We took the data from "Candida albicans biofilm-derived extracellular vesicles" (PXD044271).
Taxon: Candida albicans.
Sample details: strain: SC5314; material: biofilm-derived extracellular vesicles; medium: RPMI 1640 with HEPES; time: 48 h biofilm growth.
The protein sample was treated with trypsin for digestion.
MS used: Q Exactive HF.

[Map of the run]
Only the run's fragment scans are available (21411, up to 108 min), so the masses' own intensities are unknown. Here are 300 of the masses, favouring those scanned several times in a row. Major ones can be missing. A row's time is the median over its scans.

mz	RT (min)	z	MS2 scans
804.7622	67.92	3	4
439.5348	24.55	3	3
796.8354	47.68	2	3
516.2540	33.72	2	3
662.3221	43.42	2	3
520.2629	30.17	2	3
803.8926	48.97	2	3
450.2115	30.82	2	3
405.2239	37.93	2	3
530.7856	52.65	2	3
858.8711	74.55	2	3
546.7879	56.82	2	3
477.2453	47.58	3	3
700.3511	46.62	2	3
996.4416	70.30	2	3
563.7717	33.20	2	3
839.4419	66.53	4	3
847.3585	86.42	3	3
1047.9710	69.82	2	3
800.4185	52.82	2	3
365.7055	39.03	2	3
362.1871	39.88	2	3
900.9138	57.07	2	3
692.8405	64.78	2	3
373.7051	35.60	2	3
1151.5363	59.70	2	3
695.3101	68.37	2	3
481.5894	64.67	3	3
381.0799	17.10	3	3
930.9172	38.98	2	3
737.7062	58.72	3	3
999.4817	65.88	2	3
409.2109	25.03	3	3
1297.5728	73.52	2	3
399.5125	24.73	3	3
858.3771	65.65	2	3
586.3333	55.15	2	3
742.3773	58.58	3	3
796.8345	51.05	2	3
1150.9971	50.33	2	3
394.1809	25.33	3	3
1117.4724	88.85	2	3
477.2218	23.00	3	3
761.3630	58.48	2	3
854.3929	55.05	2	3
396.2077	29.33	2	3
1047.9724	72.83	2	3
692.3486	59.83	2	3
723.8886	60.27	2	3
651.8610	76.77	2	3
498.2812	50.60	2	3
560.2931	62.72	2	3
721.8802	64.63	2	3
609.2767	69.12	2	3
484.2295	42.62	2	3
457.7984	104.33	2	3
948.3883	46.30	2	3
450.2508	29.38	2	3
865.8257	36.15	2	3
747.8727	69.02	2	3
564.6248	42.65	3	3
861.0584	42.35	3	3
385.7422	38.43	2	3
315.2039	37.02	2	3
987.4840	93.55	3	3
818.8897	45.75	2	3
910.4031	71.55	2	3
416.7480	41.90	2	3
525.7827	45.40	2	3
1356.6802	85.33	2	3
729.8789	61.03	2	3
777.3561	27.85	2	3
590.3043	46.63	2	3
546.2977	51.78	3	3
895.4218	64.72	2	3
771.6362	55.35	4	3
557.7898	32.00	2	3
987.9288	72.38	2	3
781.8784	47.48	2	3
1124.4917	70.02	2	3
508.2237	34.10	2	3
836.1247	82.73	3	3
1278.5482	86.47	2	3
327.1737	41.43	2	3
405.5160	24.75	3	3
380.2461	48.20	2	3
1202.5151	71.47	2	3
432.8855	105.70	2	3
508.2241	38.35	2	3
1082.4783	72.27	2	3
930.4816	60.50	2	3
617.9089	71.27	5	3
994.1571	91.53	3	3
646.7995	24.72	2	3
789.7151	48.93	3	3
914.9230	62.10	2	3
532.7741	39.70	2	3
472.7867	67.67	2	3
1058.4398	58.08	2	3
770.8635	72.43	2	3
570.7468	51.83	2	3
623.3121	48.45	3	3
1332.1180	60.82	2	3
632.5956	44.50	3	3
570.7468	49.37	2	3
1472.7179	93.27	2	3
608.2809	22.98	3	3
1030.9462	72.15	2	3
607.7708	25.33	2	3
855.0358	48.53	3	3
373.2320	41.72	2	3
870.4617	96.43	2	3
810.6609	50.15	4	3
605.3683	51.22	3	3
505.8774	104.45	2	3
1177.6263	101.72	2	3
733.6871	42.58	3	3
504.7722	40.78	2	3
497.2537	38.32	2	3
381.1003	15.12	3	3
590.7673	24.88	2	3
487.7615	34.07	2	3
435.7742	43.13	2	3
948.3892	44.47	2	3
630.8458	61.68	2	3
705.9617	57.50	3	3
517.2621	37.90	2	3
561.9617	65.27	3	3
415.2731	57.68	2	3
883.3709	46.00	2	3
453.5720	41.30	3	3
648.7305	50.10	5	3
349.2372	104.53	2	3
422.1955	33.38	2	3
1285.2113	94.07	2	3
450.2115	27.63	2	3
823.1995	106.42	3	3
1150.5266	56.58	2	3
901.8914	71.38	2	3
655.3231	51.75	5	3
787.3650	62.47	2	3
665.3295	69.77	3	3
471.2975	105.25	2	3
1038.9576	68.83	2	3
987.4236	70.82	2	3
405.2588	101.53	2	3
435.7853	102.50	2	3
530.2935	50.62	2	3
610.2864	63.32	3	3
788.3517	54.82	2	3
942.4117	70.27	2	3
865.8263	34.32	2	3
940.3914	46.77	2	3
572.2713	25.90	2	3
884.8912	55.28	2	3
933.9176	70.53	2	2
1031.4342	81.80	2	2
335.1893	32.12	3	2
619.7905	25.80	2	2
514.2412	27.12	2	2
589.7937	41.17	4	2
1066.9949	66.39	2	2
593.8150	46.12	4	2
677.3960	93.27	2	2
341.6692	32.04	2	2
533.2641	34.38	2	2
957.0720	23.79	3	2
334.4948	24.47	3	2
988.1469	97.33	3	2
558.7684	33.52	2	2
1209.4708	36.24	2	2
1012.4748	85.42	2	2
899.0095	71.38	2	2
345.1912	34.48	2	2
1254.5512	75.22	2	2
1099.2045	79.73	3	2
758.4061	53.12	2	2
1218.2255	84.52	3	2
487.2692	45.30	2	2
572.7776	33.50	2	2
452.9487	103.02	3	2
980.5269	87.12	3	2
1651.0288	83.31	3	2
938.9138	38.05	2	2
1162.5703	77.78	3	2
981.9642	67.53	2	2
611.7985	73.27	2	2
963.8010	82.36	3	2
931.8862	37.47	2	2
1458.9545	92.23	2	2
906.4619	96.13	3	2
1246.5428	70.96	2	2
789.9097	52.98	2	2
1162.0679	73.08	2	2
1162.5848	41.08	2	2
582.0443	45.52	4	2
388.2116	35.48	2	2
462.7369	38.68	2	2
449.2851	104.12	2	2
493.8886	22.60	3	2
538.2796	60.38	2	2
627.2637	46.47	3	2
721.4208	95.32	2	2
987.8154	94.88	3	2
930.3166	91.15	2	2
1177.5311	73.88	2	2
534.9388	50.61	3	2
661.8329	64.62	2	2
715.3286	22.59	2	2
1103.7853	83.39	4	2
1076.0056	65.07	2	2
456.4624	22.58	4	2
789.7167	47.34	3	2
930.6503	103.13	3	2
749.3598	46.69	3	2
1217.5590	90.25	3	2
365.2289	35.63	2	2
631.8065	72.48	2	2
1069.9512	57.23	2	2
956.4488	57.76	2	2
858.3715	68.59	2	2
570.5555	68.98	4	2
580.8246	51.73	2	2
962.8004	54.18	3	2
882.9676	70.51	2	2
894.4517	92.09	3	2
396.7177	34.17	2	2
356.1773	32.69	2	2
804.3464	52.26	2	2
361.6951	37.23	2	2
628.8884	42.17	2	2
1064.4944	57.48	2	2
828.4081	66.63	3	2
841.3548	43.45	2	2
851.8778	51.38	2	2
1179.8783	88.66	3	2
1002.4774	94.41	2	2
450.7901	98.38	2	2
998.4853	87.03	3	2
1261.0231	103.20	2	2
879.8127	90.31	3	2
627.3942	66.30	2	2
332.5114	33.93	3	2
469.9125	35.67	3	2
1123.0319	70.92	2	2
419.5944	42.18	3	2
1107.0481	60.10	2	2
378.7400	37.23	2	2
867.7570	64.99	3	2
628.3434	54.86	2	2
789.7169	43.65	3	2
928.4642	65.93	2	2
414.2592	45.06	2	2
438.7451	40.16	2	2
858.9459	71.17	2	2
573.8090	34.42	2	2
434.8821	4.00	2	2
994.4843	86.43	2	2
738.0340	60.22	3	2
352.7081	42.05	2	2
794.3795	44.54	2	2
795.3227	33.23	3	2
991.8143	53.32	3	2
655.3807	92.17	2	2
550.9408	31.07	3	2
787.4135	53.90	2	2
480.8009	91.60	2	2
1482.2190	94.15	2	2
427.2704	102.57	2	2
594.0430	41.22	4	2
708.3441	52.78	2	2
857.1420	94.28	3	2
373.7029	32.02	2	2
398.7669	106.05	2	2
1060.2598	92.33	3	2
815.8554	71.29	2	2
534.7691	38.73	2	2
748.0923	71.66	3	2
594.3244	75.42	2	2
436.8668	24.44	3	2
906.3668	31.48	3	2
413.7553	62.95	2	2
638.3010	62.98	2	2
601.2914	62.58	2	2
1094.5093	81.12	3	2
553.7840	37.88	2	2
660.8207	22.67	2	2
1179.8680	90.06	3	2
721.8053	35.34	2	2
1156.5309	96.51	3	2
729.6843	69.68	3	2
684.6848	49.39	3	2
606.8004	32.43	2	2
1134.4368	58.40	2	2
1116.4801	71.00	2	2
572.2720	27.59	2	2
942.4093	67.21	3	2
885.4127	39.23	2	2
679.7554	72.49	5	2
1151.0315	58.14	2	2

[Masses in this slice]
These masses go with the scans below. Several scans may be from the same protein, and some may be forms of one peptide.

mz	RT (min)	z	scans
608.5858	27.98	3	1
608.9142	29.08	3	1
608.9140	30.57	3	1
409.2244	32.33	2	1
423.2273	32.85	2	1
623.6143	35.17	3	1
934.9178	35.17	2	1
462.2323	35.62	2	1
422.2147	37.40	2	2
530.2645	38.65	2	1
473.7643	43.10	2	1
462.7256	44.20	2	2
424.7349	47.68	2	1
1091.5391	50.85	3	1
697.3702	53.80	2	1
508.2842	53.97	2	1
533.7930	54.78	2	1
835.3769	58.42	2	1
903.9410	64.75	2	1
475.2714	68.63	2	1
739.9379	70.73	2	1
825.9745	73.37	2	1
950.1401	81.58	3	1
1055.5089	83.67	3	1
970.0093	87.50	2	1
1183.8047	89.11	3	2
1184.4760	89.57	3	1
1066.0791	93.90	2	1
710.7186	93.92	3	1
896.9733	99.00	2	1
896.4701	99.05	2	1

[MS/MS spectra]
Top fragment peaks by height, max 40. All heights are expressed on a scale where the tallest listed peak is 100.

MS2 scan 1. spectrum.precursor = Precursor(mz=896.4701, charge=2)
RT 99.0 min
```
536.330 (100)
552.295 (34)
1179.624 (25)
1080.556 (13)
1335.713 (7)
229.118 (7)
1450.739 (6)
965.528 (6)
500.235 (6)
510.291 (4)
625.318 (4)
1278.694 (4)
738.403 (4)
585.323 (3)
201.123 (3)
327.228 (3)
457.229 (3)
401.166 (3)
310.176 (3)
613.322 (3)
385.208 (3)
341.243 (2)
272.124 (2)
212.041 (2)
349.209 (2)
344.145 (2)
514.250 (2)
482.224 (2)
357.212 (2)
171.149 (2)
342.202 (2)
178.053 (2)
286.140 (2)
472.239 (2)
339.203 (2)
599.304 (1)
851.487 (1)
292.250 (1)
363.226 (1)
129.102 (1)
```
Identified fragments:
ion	m/z
y1-H2O	129.102
a2	201.123
b2	229.118
internal DGV	272.124
internal LDG	286.140
y2	310.176
b3	342.202
internal DLD	344.145
internal LDGV	385.208
internal DLDG	401.166
b4	457.229
y4	510.291
b5	514.250
a6	585.323
b6	613.322
y5	625.318
y6	738.403
y7	851.487
y8	965.528
y9	1080.556
y10	1179.624
y11	1278.694
y12	1335.713
y13	1450.739
Potential peptides:
1. LDLDGVVDNLLDSLYK | secure

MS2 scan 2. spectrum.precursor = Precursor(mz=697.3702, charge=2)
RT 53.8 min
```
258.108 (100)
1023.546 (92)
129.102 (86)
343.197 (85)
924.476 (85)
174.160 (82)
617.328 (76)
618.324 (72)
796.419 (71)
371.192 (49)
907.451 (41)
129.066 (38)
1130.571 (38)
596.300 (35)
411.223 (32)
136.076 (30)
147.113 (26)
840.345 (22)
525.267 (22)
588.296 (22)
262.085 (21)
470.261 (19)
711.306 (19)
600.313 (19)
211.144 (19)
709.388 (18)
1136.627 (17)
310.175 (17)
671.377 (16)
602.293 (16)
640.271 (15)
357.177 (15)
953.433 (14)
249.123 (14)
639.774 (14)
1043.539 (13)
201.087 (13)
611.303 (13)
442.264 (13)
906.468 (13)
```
Identified fragments:
ion	m/z
b2	129.066
y1-H2O	129.102
imm Y	136.076
y1	147.113
internal AE	201.087
b3	258.108
y2	310.175
a4	343.197
b4	371.192
y3	411.223
a5	442.264
b5	470.261
y4	525.267
y5	596.300
y6	709.388
y7	796.419
y8-H2O	906.468
y8-NH3	907.451
y8	924.476
y9	1023.546
y10	1136.627
Potential peptides:
1. GAEIVQSLANTYK | secure

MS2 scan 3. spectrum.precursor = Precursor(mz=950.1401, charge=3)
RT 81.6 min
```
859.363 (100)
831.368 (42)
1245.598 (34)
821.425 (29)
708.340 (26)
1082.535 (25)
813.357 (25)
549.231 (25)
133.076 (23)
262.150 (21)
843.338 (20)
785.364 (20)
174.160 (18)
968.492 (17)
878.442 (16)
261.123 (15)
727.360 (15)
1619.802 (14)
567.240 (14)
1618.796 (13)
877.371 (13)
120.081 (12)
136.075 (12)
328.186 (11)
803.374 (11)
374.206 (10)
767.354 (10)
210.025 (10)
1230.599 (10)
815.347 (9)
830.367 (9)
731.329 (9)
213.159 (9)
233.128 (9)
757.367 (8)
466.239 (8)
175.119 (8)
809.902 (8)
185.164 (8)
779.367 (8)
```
Identified fragments:
ion	m/z
imm F	120.081
imm Y	136.075
y1	175.119
a2	185.164
b2	213.159
b3	328.186
internal PYL	374.206
y3	466.239
y5	708.340
b7	727.360
y12++	809.902
y6	821.425
y7	968.492
y8	1082.535
b12	1230.599
y9	1245.598
y12	1618.796
y12 13C	1619.802
Potential peptides:
1. IVDVGNEPSFATPYLYNFINQQYR | probable

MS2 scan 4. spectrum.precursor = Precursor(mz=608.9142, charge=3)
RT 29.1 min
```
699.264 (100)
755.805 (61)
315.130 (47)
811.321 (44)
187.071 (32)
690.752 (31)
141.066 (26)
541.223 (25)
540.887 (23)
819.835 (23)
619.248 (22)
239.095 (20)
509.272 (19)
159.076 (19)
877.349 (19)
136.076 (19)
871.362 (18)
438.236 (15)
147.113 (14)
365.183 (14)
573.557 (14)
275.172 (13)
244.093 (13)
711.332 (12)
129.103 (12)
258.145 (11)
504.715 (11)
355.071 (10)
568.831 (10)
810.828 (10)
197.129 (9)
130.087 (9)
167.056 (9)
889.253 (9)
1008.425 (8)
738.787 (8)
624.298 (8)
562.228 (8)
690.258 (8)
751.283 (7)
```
Identified fragments:
ion	m/z
y1-H2O	129.103
y1-NH3	130.087
imm Y	136.076
y1	147.113
a2	159.076
b2	187.071
internal DQ	244.093
y2-NH3	258.145
y2	275.172
b3	315.130
y3	438.236
y8++	504.715
y4	509.272
y9++	562.228
y10++	619.248
y5	624.298
y11-H2O++	690.258
y11-NH3++	690.752
y11++	699.264
y6	711.332
y12++	755.805
y13-H2O++	810.828
y13-NH3++	811.321
y13++	819.835
y7	871.362
y14++	877.349
y8	1008.425
Potential peptides:
1. ADQIC(cam)NDHC(cam)SN(deam)AYQK | secure

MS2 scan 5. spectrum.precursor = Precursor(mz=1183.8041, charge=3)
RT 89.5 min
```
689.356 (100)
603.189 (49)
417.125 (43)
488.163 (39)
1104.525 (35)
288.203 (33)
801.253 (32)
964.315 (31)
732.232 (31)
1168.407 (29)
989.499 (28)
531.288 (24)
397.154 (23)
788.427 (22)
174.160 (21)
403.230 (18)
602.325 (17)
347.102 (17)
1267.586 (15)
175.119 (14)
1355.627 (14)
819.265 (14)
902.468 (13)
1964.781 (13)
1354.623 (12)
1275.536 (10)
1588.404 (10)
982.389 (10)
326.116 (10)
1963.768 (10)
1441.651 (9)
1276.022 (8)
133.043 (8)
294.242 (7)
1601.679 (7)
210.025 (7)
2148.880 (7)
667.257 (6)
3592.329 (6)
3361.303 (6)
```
Identified fragments:
ion	m/z
a1	133.043
y1	175.119
y2	288.203
internal C(cam)AD	347.102
y3	403.230
y4	531.288
y5	602.325
y6	689.356
y7	788.427
y8	902.468
y17++	982.389
y9	989.499
y10	1104.525
y11	1267.586
y22++	1275.536
y12	1354.623
y12 13C	1355.627
y13	1441.651
y14	1601.679
y17	1963.768
y17 13C	1964.781
Potential peptides:
1. C(cam)LC(cam)ADESYWSELASC(cam)DC(cam)SSYDSNVSAQDLR selected as M+1 | secure

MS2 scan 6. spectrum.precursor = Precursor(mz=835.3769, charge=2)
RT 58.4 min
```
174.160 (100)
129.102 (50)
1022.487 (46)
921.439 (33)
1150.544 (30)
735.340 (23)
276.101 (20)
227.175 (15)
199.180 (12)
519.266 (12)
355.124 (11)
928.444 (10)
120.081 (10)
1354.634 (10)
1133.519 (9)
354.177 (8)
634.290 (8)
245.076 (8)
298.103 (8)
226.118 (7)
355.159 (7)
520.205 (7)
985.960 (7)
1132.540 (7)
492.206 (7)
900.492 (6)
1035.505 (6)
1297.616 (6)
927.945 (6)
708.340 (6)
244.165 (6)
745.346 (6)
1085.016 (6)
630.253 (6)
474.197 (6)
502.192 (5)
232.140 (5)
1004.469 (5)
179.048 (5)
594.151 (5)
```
Identified fragments:
ion	m/z
imm F	120.081
y2	232.140
b2	245.076
b3-H2O	298.103
b4-H2O	355.124
a5	492.206
b5-H2O	502.192
y4	519.266
b5	520.205
b6-H2O	630.253
y5	634.290
y6	735.340
y8	921.439
y9-H2O	1004.469
y9	1022.487
y10-H2O	1132.540
y10-NH3	1133.519
y10	1150.544
y11	1297.616
y12	1354.634
Potential peptides:
1. EDAGFQTSVTDTWGR | secure

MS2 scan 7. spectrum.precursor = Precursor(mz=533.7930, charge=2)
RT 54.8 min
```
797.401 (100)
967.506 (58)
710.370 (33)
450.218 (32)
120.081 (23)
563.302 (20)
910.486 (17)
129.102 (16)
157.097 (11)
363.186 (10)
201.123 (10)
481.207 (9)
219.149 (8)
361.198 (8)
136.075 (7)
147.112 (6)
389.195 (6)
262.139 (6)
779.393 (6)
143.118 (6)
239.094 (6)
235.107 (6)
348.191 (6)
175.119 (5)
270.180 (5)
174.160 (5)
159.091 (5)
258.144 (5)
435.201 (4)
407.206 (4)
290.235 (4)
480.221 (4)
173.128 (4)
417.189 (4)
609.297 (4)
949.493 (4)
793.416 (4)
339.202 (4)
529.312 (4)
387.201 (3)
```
Identified fragments:
ion	m/z
imm F	120.081
a2	129.102
y1	147.112
b2	157.097
internal IS-CO	173.128
internal IS	201.123
internal SF	235.107
internal GIS	258.144
y2	262.139
b3	270.180
b4-H2O	339.202
internal ISF	348.191
y3	363.186
y4	450.218
y5	563.302
y6	710.370
y7-H2O	779.393
y7	797.401
y8	910.486
y9-H2O	949.493
y9	967.506
Potential peptides:
1. VGISFISTDK | secure

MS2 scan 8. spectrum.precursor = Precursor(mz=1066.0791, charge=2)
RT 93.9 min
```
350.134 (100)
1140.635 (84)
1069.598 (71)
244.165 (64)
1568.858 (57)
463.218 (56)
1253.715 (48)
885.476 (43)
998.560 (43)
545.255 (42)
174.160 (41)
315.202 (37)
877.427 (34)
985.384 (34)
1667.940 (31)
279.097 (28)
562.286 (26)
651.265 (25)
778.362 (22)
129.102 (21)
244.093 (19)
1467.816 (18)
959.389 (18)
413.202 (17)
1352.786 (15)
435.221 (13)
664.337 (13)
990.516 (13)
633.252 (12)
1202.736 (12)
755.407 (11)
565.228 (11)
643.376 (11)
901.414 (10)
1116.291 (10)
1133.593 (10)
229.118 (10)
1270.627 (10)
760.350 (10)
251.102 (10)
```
Identified fragments:
ion	m/z
y1-H2O	129.102
y2	244.165
a2	251.102
b2	279.097
y3	315.202
b3	350.134
a4	435.221
b4	463.218
b5	562.286
y6	643.376
b7-H2O	760.350
b7	778.362
b8	877.427
y8	885.476
b9	990.516
y9	998.560
y10	1069.598
y11	1140.635
y12	1253.715
y13	1352.786
y14	1467.816
y15	1568.858
y16	1667.940
Potential peptides:
1. DYAIVTDVLAAINQSQLAPK selected as M+1 | secure

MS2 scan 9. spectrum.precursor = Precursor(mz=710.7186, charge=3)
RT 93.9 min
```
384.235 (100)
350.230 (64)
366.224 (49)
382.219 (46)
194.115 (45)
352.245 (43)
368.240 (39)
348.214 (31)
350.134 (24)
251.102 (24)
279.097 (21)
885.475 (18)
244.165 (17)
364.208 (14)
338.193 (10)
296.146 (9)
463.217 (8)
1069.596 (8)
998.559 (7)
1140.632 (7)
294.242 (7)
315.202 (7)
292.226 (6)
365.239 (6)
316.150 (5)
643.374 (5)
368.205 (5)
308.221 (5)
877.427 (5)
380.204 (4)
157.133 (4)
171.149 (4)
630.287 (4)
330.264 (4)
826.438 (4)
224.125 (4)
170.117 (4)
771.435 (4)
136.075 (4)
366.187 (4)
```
Identified fragments:
ion	m/z
imm Y	136.075
y2	244.165
a2	251.102
b2	279.097
y3	315.202
internal VTD	316.150
b3	350.134
b4	463.217
y6	643.374
y7	771.435
b8	877.427
y8	885.475
y9	998.559
y10	1069.596
y11	1140.632
Potential peptides:
1. DYAIVTDVLAAINQSQLAPK | secure

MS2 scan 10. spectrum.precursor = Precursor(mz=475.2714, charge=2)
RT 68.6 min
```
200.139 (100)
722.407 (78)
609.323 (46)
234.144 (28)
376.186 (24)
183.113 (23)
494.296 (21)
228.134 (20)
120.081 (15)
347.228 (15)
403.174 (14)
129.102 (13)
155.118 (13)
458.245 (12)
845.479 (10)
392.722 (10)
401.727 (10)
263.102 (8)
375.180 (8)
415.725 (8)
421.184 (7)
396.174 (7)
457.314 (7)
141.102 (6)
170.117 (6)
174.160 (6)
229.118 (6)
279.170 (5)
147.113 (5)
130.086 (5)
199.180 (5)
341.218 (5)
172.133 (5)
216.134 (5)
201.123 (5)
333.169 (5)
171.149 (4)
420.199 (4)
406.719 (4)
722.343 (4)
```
Identified fragments:
ion	m/z
imm F	120.081
y1-H2O	129.102
y1-NH3	130.086
y1	147.113
internal LS-H2O	183.113
a2	200.139
internal LS	201.123
y2-H2O	216.134
b2	228.134
internal ID	229.118
y2	234.144
internal DF	263.102
b3	341.218
y3	347.228
internal IDF	376.186
y4	494.296
y5	609.323
y6	722.407
Potential peptides:
1. NLIDFLSK | secure

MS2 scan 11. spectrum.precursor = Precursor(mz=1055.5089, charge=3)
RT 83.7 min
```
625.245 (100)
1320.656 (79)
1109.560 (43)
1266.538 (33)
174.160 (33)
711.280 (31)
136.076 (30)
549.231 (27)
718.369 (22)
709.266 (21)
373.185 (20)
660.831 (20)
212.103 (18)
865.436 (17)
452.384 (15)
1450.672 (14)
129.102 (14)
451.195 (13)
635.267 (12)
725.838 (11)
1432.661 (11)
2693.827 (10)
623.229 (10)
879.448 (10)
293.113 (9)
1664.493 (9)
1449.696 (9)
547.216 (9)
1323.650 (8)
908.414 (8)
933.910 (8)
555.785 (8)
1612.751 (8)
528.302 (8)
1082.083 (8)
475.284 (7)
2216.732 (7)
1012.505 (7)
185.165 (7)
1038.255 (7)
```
Identified fragments:
ion	m/z
y1-H2O	129.102
imm Y	136.076
a2	185.165
internal PN	212.103
internal EY	293.113
y5	475.284
b5	528.302
y13++	660.831
y8	718.369
y9	865.436
y10	1012.505
y11	1109.560
b11	1266.538
y13	1320.656
b13-H2O	1432.661
y14	1449.696
b13	1450.672
y15	1612.751
Potential peptides:
1. VLTDVSDEEYDIAVYEPNPFFGADSAGIK selected as M+3 | probable

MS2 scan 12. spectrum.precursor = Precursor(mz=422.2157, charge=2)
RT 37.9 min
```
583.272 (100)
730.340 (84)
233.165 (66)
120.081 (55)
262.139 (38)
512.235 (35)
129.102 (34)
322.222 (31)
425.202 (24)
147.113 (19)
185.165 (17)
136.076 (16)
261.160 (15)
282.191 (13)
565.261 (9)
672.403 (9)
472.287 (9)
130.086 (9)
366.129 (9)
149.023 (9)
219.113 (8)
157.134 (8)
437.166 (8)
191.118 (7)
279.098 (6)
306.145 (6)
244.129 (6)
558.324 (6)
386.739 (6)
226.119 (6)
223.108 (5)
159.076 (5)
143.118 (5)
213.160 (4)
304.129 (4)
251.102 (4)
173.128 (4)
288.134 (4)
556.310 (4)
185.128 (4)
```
Identified fragments:
ion	m/z
imm F	120.081
y1-H2O	129.102
y1-NH3	130.086
imm Y	136.076
y1	147.113
internal AS	159.076
internal FA-CO	191.118
internal FA	219.113
internal SY-CO	223.108
a2	233.165
y2-H2O	244.129
internal SY	251.102
b2	261.160
y2	262.139
internal YD	279.098
internal FAS-H2O	288.134
internal FAS	306.145
internal SYD	366.129
y3	425.202
internal ASYD	437.166
y4	512.235
y5-H2O	565.261
y5	583.272
y6	730.340
Potential peptides:
1. IFASYDK | secure

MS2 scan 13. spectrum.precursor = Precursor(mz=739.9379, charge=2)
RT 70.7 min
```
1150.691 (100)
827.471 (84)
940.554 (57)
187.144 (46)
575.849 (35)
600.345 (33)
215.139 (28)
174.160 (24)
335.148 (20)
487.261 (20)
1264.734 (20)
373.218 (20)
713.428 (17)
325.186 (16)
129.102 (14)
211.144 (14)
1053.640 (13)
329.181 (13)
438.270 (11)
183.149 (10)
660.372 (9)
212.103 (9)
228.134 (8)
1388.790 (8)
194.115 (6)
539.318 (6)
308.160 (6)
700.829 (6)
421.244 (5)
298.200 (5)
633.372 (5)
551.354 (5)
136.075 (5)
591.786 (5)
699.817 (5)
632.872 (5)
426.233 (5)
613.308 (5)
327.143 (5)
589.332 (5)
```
Identified fragments:
ion	m/z
internal PL-CO	183.149
a2	187.144
internal PL	211.144
internal NP	212.103
b2	215.139
internal LN	228.134
internal LNP	325.186
b3	329.181
y3	373.218
b4	426.233
internal LNPL	438.270
y4	487.261
b5	539.318
internal PLINI	551.354
y10++	575.849
y5	600.345
y11++	632.872
y11++ 13C	633.372
y6	713.428
y7	827.471
y8	940.554
y9	1053.640
y10	1150.691
y11	1264.734
Potential peptides:
1. TLNPLINIINPTR | secure

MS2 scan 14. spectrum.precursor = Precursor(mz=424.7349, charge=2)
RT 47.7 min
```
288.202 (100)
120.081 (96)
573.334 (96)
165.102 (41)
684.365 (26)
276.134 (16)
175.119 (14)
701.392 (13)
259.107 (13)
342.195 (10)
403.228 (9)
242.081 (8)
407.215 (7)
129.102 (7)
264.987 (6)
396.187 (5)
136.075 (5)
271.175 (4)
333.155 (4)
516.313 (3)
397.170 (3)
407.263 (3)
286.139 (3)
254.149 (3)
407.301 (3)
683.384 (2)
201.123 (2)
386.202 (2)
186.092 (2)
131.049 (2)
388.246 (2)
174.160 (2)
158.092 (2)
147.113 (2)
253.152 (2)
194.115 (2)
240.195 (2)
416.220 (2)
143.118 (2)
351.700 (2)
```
Identified fragments:
ion	m/z
imm F	120.081
y1-NH3	158.092
y1	175.119
b2-NH3	259.107
y2-NH3	271.175
b2	276.134
internal GID	286.139
y2	288.202
b3	333.155
y6-H2O++	342.195
y3-NH3	386.202
y3	403.228
precursor-NH3++	416.220
y4	516.313
y5	573.334
y6-H2O	683.384
y6-NH3	684.365
y6	701.392
Potential peptides:
1. FQGIDIR | secure

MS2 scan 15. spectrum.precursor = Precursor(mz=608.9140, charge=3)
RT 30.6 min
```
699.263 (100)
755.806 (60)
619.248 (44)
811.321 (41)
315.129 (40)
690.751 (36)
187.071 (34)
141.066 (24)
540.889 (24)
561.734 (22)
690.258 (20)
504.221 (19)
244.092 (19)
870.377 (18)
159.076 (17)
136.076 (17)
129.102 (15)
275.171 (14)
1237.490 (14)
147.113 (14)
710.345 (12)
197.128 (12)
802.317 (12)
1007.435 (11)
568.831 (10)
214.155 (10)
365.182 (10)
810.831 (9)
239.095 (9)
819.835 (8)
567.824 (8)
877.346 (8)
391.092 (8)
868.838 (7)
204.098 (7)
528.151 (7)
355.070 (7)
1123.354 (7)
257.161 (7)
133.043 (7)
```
Same precursor as scan 4. A modification may sit on another residue here, which would move the fragments between the two sites. Recurring here: scan 4's b3, y1, y2, y10++, y11++, y12++, y13++ and y14++.
Identified fragments:
ion	m/z
y1-H2O	129.102
imm C(cam)	133.043
imm Y	136.076
y1	147.113
a2	159.076
b2	187.071
internal DQ	244.092
y2-H2O	257.161
y2	275.171
b3	315.129
internal C(cam)N(deam)D	391.092
y8++	504.221
internal C(cam)N(deam)DH	528.151
y9++	561.734
y10++	619.248
y11-H2O++	690.258
y11-NH3++	690.751
y11++	699.263
y6	710.345
y12++	755.806
y13-H2O++	810.831
y13-NH3++	811.321
y13++	819.835
y14-NH3++	868.838
y7	870.377
y14++	877.346
y8	1007.435
y10	1237.490
Potential peptides:
1. ADQIC(cam)N(deam)DHC(cam)SNAYQK | secure

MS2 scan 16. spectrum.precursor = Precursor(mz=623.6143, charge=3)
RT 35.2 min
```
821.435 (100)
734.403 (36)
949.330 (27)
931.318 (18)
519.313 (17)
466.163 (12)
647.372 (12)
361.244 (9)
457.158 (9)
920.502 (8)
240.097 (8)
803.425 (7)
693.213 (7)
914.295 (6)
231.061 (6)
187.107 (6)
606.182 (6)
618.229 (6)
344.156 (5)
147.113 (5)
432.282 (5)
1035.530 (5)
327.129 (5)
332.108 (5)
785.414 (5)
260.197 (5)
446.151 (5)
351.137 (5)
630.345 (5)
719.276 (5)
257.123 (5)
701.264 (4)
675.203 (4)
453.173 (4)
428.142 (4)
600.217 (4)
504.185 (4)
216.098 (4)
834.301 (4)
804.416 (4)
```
Identified fragments:
ion	m/z
y1	147.113
internal VS	187.107
internal QS	216.098
internal DD	231.061
b2-NH3	240.097
b2	257.123
y2	260.197
b3-NH3	327.129
internal TDD	332.108
b3	344.156
y3	361.244
y4	432.282
b4	504.185
y5	519.313
b6-H2O	600.217
b6	618.229
y6-NH3	630.345
y6	647.372
b7-H2O	701.264
b7	719.276
y7	734.403
y8-H2O	803.425
y8-NH3	804.416
y8	821.435
b8	834.301
y9	920.502
b9-H2O	931.318
b9	949.330
y10	1035.530
Potential peptides:
1. QQSC(cam)GGTDDVSSQSATLK | secure

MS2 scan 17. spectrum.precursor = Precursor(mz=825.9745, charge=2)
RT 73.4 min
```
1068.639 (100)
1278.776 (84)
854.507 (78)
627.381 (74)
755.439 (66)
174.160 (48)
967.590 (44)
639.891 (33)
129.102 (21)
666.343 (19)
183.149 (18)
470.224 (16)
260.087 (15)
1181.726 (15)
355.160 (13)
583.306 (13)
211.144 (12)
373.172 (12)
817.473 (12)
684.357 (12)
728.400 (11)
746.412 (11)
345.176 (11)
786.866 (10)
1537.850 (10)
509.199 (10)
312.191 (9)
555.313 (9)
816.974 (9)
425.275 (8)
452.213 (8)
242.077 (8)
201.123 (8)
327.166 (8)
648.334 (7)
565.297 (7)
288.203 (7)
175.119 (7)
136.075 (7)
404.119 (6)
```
Identified fragments:
ion	m/z
y1	175.119
internal PI-CO	183.149
a2	201.123
internal PI	211.144
internal N(deam)GS-H2O	242.077
internal N(deam)GS	260.087
y2	288.203
internal PIT	312.191
a4	345.176
b4-H2O	355.160
b4	373.172
internal PITL	425.275
b5-H2O	452.213
b5	470.224
a6	555.313
b6-H2O	565.297
b6	583.306
y5	627.381
y11++	639.891
b7-H2O	666.343
b7	684.357
y6	755.439
precursor-H2O++	816.974
precursor-H2O++ 13C	817.473
y7	854.507
y8	967.590
y9	1068.639
y10	1181.726
y11	1278.776
y14	1537.850
Potential peptides:
1. IN(deam)GSPITLVQPEILR | secure

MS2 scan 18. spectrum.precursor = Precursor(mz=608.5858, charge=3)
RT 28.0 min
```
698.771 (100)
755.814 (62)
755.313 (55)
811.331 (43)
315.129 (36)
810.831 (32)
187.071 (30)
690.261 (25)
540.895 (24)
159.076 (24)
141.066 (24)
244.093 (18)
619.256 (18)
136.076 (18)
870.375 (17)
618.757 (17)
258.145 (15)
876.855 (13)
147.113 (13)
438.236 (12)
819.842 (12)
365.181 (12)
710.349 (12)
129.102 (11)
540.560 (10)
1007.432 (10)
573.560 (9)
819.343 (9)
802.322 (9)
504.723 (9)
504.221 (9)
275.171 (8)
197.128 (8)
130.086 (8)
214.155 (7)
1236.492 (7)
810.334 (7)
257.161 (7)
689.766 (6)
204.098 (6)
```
Against scan 15, the neutral mass is about 0.98 Da lighter. The peaks in common include scan 15's b2, b3, y1, y2, y6, y7, y8 and y8++. Shifted by that mass, divided by the ion's charge: scan 15's y10++ to 618.757, y11++ to 698.771, y12++ to 755.313, y13++ to 819.343, y14++ to 876.855.
Identified fragments:
ion	m/z
y1-H2O	129.102
y1-NH3	130.086
imm Y	136.076
y1	147.113
a2	159.076
b2	187.071
internal DQ	244.093
y2-H2O	257.161
y2-NH3	258.145
y2	275.171
b3	315.129
y3	438.236
y8++	504.221
y8++ 13C	504.723
y10++	618.757
y10++ 13C	619.256
y11-H2O++	689.766
y11-NH3++	690.261
y11++	698.771
y6	710.349
y12++	755.313
y12++ 13C	755.814
y13-H2O++	810.334
y13-NH3++	810.831
y13-NH3++ 13C	811.331
y13++	819.343
y13++ 13C	819.842
y7	870.375
y14++	876.855
y8	1007.432
Potential peptides:
1. ADQIC(cam)NDHC(cam)SNAYQK | secure

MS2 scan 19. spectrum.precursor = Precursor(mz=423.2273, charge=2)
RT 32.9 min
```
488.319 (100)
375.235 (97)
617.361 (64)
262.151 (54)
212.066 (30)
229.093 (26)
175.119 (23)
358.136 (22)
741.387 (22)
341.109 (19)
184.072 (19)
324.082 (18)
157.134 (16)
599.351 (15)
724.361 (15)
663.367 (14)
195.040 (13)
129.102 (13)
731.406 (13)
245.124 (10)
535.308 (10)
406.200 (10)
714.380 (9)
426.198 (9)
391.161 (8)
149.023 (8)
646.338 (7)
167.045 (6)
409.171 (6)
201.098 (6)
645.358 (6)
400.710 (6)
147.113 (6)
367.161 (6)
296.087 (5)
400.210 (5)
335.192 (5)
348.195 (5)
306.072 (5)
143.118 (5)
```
Identified fragments:
ion	m/z
y1	175.119
a2	201.098
b2-NH3	212.066
b2	229.093
y2-NH3	245.124
y2	262.151
b3-NH3	341.109
b3	358.136
y3	375.235
y4	488.319
y5-H2O	599.351
y5	617.361
y6-NH3	714.380
y6	731.406
Potential peptides:
1. NNELISR | secure

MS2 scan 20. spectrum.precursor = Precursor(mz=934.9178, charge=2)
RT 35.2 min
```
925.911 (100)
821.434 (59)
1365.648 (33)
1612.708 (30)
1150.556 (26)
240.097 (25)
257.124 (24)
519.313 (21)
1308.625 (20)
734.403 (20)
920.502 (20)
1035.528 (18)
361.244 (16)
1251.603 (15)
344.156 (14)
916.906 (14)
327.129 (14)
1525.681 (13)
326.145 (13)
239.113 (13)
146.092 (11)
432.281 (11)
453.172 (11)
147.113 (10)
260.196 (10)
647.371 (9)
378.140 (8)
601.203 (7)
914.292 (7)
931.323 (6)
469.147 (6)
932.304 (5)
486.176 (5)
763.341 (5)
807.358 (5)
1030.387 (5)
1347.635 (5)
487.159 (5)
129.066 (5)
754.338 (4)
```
The same neutral mass as scan 16, at another charge and at about the same time. Shared peaks include scan 16's y3, y4, y5, y6, y7, y8, y9 and y10.
Identified fragments:
ion	m/z
y1	147.113
b2-H2O	239.113
b2-NH3	240.097
b2	257.124
y2	260.196
b3-H2O	326.145
b3-NH3	327.129
b3	344.156
y3	361.244
y4	432.281
b4-H2O	486.176
b4-NH3	487.159
y5	519.313
b6-NH3	601.203
y6	647.371
y7	734.403
y15-H2O++	754.338
y15++	763.341
y8	821.434
y9	920.502
precursor-H2O++	925.911
b9-H2O	931.323
b9-NH3	932.304
b10-H2O	1030.387
y10	1035.528
y11	1150.556
y12	1251.603
y13	1308.625
y14-H2O	1347.635
y14	1365.648
y15	1525.681
y16	1612.708
Potential peptides:
1. QQSC(cam)GGTDDVSSQSATLK | secure

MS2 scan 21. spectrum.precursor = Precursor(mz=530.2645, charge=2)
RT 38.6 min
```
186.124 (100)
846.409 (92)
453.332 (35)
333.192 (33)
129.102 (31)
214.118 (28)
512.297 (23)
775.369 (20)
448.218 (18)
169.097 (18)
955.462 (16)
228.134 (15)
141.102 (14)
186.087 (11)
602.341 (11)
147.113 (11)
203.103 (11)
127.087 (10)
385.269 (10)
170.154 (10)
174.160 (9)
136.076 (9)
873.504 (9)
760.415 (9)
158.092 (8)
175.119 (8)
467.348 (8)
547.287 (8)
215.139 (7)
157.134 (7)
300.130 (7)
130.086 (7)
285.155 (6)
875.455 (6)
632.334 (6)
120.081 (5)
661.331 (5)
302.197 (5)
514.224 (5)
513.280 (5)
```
Identified fragments:
ion	m/z
y1-H2O	129.102
y1-NH3	130.086
y1	147.113
internal AN-CO	158.092
internal AN	186.087
a2	186.124
b2	214.118
b3	285.155
internal ANN	300.130
y2	333.192
y3	448.218
y4	547.287
y5	661.331
y6	775.369
y7	846.409
Potential peptides:
1. NVANNVDWK | secure

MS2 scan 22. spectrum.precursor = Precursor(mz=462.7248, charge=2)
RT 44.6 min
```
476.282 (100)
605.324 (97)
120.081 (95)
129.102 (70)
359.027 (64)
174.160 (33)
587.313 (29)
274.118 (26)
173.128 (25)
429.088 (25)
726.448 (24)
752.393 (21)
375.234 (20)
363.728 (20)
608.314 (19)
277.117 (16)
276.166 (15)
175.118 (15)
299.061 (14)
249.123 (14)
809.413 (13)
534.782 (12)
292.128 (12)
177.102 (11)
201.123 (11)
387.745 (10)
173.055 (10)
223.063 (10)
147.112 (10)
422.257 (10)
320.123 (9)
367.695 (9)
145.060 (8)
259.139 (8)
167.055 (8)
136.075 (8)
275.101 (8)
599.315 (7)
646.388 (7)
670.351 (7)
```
Identified fragments:
ion	m/z
imm F	120.081
a2	145.060
b2	173.055
internal TV-CO	173.128
y1	175.118
internal TV	201.123
internal FE-CO	249.123
y2-NH3	259.139
y2	276.166
internal FE	277.117
a3	292.128
b3	320.123
y6-H2O++	367.695
y3	375.234
y4	476.282
y5-H2O	587.313
y5	605.324
y6	752.393
y7	809.413
Potential peptides:
1. N(deam)GFETVTR | secure

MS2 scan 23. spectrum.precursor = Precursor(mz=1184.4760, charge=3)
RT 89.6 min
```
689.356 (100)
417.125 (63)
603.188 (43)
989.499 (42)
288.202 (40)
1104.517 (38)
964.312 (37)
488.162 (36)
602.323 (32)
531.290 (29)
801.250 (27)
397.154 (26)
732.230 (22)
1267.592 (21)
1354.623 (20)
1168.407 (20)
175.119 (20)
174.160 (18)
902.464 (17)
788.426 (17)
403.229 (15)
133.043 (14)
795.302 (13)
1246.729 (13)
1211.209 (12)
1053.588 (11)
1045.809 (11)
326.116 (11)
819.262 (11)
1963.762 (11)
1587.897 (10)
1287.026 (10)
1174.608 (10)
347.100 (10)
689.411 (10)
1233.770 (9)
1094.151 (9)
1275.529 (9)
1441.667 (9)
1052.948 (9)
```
Identified fragments:
ion	m/z
a1	133.043
y1	175.119
y2	288.202
internal C(cam)AD	347.100
y3	403.229
y4	531.290
y5	602.323
y6	689.356
y7	788.426
y8	902.464
y9	989.499
y10	1104.517
y11	1267.592
y22++	1275.529
y12	1354.623
y13	1441.667
y17	1963.762
Potential peptides:
1. C(cam)LC(cam)ADESYWSELASC(cam)DC(cam)SSYDSNVSAQDLR selected as M+3 | secure

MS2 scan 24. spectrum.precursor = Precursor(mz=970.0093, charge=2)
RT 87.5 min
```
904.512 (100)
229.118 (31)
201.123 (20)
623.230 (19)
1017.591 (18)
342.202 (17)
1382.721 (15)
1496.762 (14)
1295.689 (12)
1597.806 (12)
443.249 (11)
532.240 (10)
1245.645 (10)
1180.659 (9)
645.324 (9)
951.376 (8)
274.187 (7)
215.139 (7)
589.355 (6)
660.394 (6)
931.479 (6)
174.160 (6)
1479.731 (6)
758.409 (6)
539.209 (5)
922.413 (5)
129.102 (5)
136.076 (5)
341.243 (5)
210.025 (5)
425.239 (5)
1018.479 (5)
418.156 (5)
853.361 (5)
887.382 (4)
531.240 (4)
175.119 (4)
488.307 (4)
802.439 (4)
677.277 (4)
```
Identified fragments:
ion	m/z
y1-H2O	129.102
imm Y	136.076
a2	201.123
internal LT	215.139
b2	229.118
b3	342.202
internal TNSD	418.156
b4-H2O	425.239
b4	443.249
y4	488.307
internal PFATD	532.240
y5	589.355
internal PFATDL	645.324
y6	660.394
y8	904.512
b8	922.413
y9	1017.591
b9-NH3	1018.479
y10	1180.659
y11	1295.689
y12	1382.721
y13-NH3	1479.731
y13	1496.762
y14	1597.806
Potential peptides:
1. DILTNSDYIPFATDLIK | secure

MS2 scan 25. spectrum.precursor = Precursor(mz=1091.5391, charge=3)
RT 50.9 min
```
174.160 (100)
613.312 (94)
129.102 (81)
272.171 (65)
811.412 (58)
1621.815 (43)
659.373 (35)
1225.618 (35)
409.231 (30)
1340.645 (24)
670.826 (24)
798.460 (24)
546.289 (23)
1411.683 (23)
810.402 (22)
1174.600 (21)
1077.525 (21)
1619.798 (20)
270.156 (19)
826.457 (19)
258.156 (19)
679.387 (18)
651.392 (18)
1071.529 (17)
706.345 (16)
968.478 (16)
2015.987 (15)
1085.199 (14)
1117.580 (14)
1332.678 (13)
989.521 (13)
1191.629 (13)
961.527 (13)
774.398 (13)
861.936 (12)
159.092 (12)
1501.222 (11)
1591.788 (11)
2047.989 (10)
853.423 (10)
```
Identified fragments: nothing assigned
Potential peptides: no peptide assigned

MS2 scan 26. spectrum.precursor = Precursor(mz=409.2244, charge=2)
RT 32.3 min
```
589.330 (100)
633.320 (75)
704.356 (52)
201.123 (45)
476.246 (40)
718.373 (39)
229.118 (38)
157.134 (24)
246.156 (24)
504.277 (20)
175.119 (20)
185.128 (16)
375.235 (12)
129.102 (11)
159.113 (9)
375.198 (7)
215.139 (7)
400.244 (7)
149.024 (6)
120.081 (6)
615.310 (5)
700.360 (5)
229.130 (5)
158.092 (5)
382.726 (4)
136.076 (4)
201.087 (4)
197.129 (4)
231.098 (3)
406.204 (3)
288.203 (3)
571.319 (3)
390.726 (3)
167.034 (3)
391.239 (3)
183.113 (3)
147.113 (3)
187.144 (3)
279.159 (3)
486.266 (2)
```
Identified fragments:
ion	m/z
y1-NH3	158.092
y1	175.119
internal IT-CO	187.144
internal IT-H2O	197.129
internal EA	201.087
a2	201.123
internal IT	215.139
b2	229.118
y2-NH3	229.130
internal TE	231.098
y2	246.156
y3	375.198
y4	476.246
y5-H2O	571.319
y5	589.330
y6-H2O	700.360
y6	718.373
Potential peptides:
1. VEITEAR | probable

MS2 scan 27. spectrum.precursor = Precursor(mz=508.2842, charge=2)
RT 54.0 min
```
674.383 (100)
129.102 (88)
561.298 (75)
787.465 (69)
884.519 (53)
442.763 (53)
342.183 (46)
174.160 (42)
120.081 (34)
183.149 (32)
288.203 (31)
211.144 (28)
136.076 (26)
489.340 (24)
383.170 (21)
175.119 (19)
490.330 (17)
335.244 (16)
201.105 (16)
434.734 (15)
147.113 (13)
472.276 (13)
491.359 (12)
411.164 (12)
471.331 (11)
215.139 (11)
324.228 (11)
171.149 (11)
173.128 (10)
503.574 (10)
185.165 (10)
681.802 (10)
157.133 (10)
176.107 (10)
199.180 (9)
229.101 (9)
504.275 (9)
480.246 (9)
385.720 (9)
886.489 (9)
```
Identified fragments:
ion	m/z
y1	175.119
internal PL-CO	183.149
a2	201.105
internal PL	211.144
b2	229.101
y2	288.203
internal PLL	324.228
b3	342.183
y7-NH3++	385.720
y8++	442.763
y4	504.275
y5	561.298
y6	674.383
y7	787.465
y8	884.519
Potential peptides:
1. MPLLGSEIR | secure

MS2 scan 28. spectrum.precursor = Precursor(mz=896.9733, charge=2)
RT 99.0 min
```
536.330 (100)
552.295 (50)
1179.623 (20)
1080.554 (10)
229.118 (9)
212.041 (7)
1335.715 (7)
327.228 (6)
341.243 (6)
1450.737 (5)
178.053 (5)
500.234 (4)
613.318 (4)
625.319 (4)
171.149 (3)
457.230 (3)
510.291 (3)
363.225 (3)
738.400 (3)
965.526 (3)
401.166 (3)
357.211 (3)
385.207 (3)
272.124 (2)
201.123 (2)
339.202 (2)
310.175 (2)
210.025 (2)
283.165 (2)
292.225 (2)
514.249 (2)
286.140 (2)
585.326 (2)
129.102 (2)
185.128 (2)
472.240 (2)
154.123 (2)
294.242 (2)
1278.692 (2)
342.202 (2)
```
Identified fragments:
ion	m/z
y1-H2O	129.102
a2	201.123
b2	229.118
internal DGV	272.124
internal LDG	286.140
y2	310.175
b3	342.202
internal LDGV	385.207
internal DLDG	401.166
b4	457.230
y4	510.291
b5	514.249
a6	585.326
b6	613.318
y5	625.319
y6	738.400
y8	965.526
y9	1080.554
y10	1179.623
y11	1278.692
y12	1335.715
y13	1450.737
Potential peptides:
1. LDLDGVVDNLLDSLYK selected as M+1 | secure

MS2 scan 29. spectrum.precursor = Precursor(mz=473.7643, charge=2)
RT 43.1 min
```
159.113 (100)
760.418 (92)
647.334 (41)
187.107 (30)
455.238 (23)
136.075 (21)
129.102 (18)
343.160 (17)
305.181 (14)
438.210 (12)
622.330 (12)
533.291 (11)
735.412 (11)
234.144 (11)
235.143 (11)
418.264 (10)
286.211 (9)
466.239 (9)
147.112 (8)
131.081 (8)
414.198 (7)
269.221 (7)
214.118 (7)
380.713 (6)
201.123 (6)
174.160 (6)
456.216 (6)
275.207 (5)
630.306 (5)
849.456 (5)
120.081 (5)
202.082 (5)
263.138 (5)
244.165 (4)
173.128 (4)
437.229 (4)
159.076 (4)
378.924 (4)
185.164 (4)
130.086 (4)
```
Identified fragments:
ion	m/z
y1-H2O	129.102
y1-NH3	130.086
internal AS-CO	131.081
y1	147.112
internal AS	159.076
a2	159.113
b2	187.107
y4-NH3++	201.123
y2	234.144
y3	305.181
internal IND	343.160
y7++	380.713
internal NDLA	414.198
y4	418.264
y5	533.291
y6-NH3	630.306
y6	647.334
y7	760.418
Potential peptides:
1. SVINDLASK | secure

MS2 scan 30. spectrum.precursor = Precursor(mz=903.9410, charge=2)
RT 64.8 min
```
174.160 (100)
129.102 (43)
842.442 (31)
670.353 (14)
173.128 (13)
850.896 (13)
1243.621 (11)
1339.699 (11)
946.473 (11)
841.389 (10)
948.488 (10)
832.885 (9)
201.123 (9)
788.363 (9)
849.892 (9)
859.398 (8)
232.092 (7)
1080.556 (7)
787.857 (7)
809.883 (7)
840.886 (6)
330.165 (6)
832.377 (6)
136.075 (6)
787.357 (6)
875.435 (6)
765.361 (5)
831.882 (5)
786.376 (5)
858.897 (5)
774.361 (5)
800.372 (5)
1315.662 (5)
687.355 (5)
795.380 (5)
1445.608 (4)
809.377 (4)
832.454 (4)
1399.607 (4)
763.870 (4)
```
Identified fragments:
ion	m/z
y1-H2O	129.102
imm Y	136.075
a2	173.128
b2	201.123
b3	330.165
y14-NH3++	795.380
y9-NH3	948.488
y10	1080.556
y11	1243.621
Potential peptides:
1. TVEYAYDDYAVSVLAK | favoured

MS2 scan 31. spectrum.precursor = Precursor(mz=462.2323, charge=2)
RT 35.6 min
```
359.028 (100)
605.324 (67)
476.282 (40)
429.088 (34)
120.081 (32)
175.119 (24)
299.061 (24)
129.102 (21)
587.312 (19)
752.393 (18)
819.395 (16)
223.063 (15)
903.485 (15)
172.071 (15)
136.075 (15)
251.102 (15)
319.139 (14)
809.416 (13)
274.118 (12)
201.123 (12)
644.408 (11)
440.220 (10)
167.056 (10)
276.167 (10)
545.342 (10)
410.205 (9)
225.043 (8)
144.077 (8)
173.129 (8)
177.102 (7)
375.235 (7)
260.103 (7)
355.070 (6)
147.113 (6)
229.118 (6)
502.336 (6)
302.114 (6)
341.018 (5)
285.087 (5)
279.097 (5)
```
Relative to scan 22, the neutral mass is about 0.99 Da lighter. Shared peaks include that scan's y1, y2, y3, y4, y5, y6 and y7. Shifted by that mass: scan 22's b2 to 172.071, b3 to 319.139.
Identified fragments:
ion	m/z
imm F	120.081
a2	144.077
b2	172.071
internal TV-CO	173.129
y1	175.119
internal TV	201.123
y2	276.167
b3-NH3	302.114
b3	319.139
y3	375.235
y4	476.282
y5-H2O	587.312
y5	605.324
y6	752.393
y7	809.416
Potential peptides:
1. NGFETVTR | secure

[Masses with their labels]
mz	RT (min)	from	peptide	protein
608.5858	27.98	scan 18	ADQIC(cam)NDHC(cam)SNAYQK	IHD1
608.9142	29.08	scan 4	ADQIC(cam)NDHC(cam)SN(deam)AYQK	IHD1
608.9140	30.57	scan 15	ADQIC(cam)N(deam)DHC(cam)SNAYQK	IHD1
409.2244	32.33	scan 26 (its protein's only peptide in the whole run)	VEITEAR	NOP58 (rests on one peptide)
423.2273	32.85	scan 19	NNELISR	Alpha-1,2-mannosidase (A0A1D8PT50)
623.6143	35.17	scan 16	QQSC(cam)GGTDDVSSQSATLK	IHD1
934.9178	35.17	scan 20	QQSC(cam)GGTDDVSSQSATLK	IHD1
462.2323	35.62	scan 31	NGFETVTR	PLB3
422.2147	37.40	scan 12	IFASYDK	RPS16A
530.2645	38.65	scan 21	NVANNVDWK	Alpha-1,2-mannosidase (A0A1D8PT50)
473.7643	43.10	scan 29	SVINDLASK	Opaque-phase-specific protein OP4 (A0A1D8PDR3)
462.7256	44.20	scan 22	N(deam)GFETVTR	PLB3
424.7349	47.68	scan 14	FQGIDIR	RPS16A
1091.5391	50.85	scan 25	not assigned	-
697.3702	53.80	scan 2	GAEIVQSLANTYK	Alpha-1,2-mannosidase (A0A1D8PT50)
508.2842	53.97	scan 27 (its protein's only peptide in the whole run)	MPLLGSEIR	GET3 (rests on one peptide)
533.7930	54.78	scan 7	VGISFISTDK	Alpha-1,2-mannosidase (A0A1D8PT50)
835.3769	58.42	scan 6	EDAGFQTSVTDTWGR	PLB3
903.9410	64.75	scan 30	TVEYAYDDYAVSVLAK (uncertain)	Alpha-1,2-mannosidase (A0A1D8PT50), if the peptide is right
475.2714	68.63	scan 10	NLIDFLSK	PLB3
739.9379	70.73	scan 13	TLNPLINIINPTR	Alpha-1,2-mannosidase (A0A1D8PT50)
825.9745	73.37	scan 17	IN(deam)GSPITLVQPEILR	RPS16A
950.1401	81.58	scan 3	IVDVGNEPSFATPYLYNFINQQYR	Alpha-1,2-mannosidase (A0A1D8PT50)
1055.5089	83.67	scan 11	VLTDVSDEEYDIAVYEPNPFFGADSAGIK selected as M+3	PLB3
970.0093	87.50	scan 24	DILTNSDYIPFATDLIK	Opaque-phase-specific protein OP4 (A0A1D8PDR3)
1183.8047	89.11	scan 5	C(cam)LC(cam)ADESYWSELASC(cam)DC(cam)SSYDSNVSAQDLR selected as M+1	IHD1
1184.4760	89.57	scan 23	C(cam)LC(cam)ADESYWSELASC(cam)DC(cam)SSYDSNVSAQDLR selected as M+3	IHD1
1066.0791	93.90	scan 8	DYAIVTDVLAAINQSQLAPK selected as M+1	Opaque-phase-specific protein OP4 (A0A1D8PDR3)
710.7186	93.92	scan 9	DYAIVTDVLAAINQSQLAPK	Opaque-phase-specific protein OP4 (A0A1D8PDR3)
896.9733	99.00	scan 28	LDLDGVVDNLLDSLYK selected as M+1	Opaque-phase-specific protein OP4 (A0A1D8PDR3)
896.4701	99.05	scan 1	LDLDGVVDNLLDSLYK	Opaque-phase-specific protein OP4 (A0A1D8PDR3)

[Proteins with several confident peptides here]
- Scans 1, 8, 9, 24, 28 and 29: 4 peptides of Opaque-phase-specific protein OP4 (CAALFM_C105890WA, A0A1D8PDR3). These scans cover residues 70-89, 155-163, 197-212 and 222-238 of its 351 residues.
- Scans 2, 3, 7, 13, 19 and 21: 6 peptides of Alpha-1,2-mannosidase (CAALFM_CR06030CA, A0A1D8PT50). These scans cover residues 280-296, 382-407, 441-449 and 636-659 of its 795 residues. Scan 30 may belong here too.
- Scans 4, 5, 15, 16, 18, 20 and 23: 3 peptides of Induced during hyphae development protein 1 (IHD1, Q5A8I8). These scans cover residues 20-82 of its 392 residues.
- Scans 6, 10, 11, 22 and 31: 4 peptides of Lysophospholipase 3 (PLB3, Q9UVX1). These scans cover residues 146-153, 285-299, 437-465 and 616-623 of its 754 residues.
- Scans 12, 14 and 17: 3 peptides of Small ribosomal subunit protein uS9 (RPS16A, A0A1D8PCW6). These scans cover residues 30-44, 59-65 and 107-113 of its 142 residues.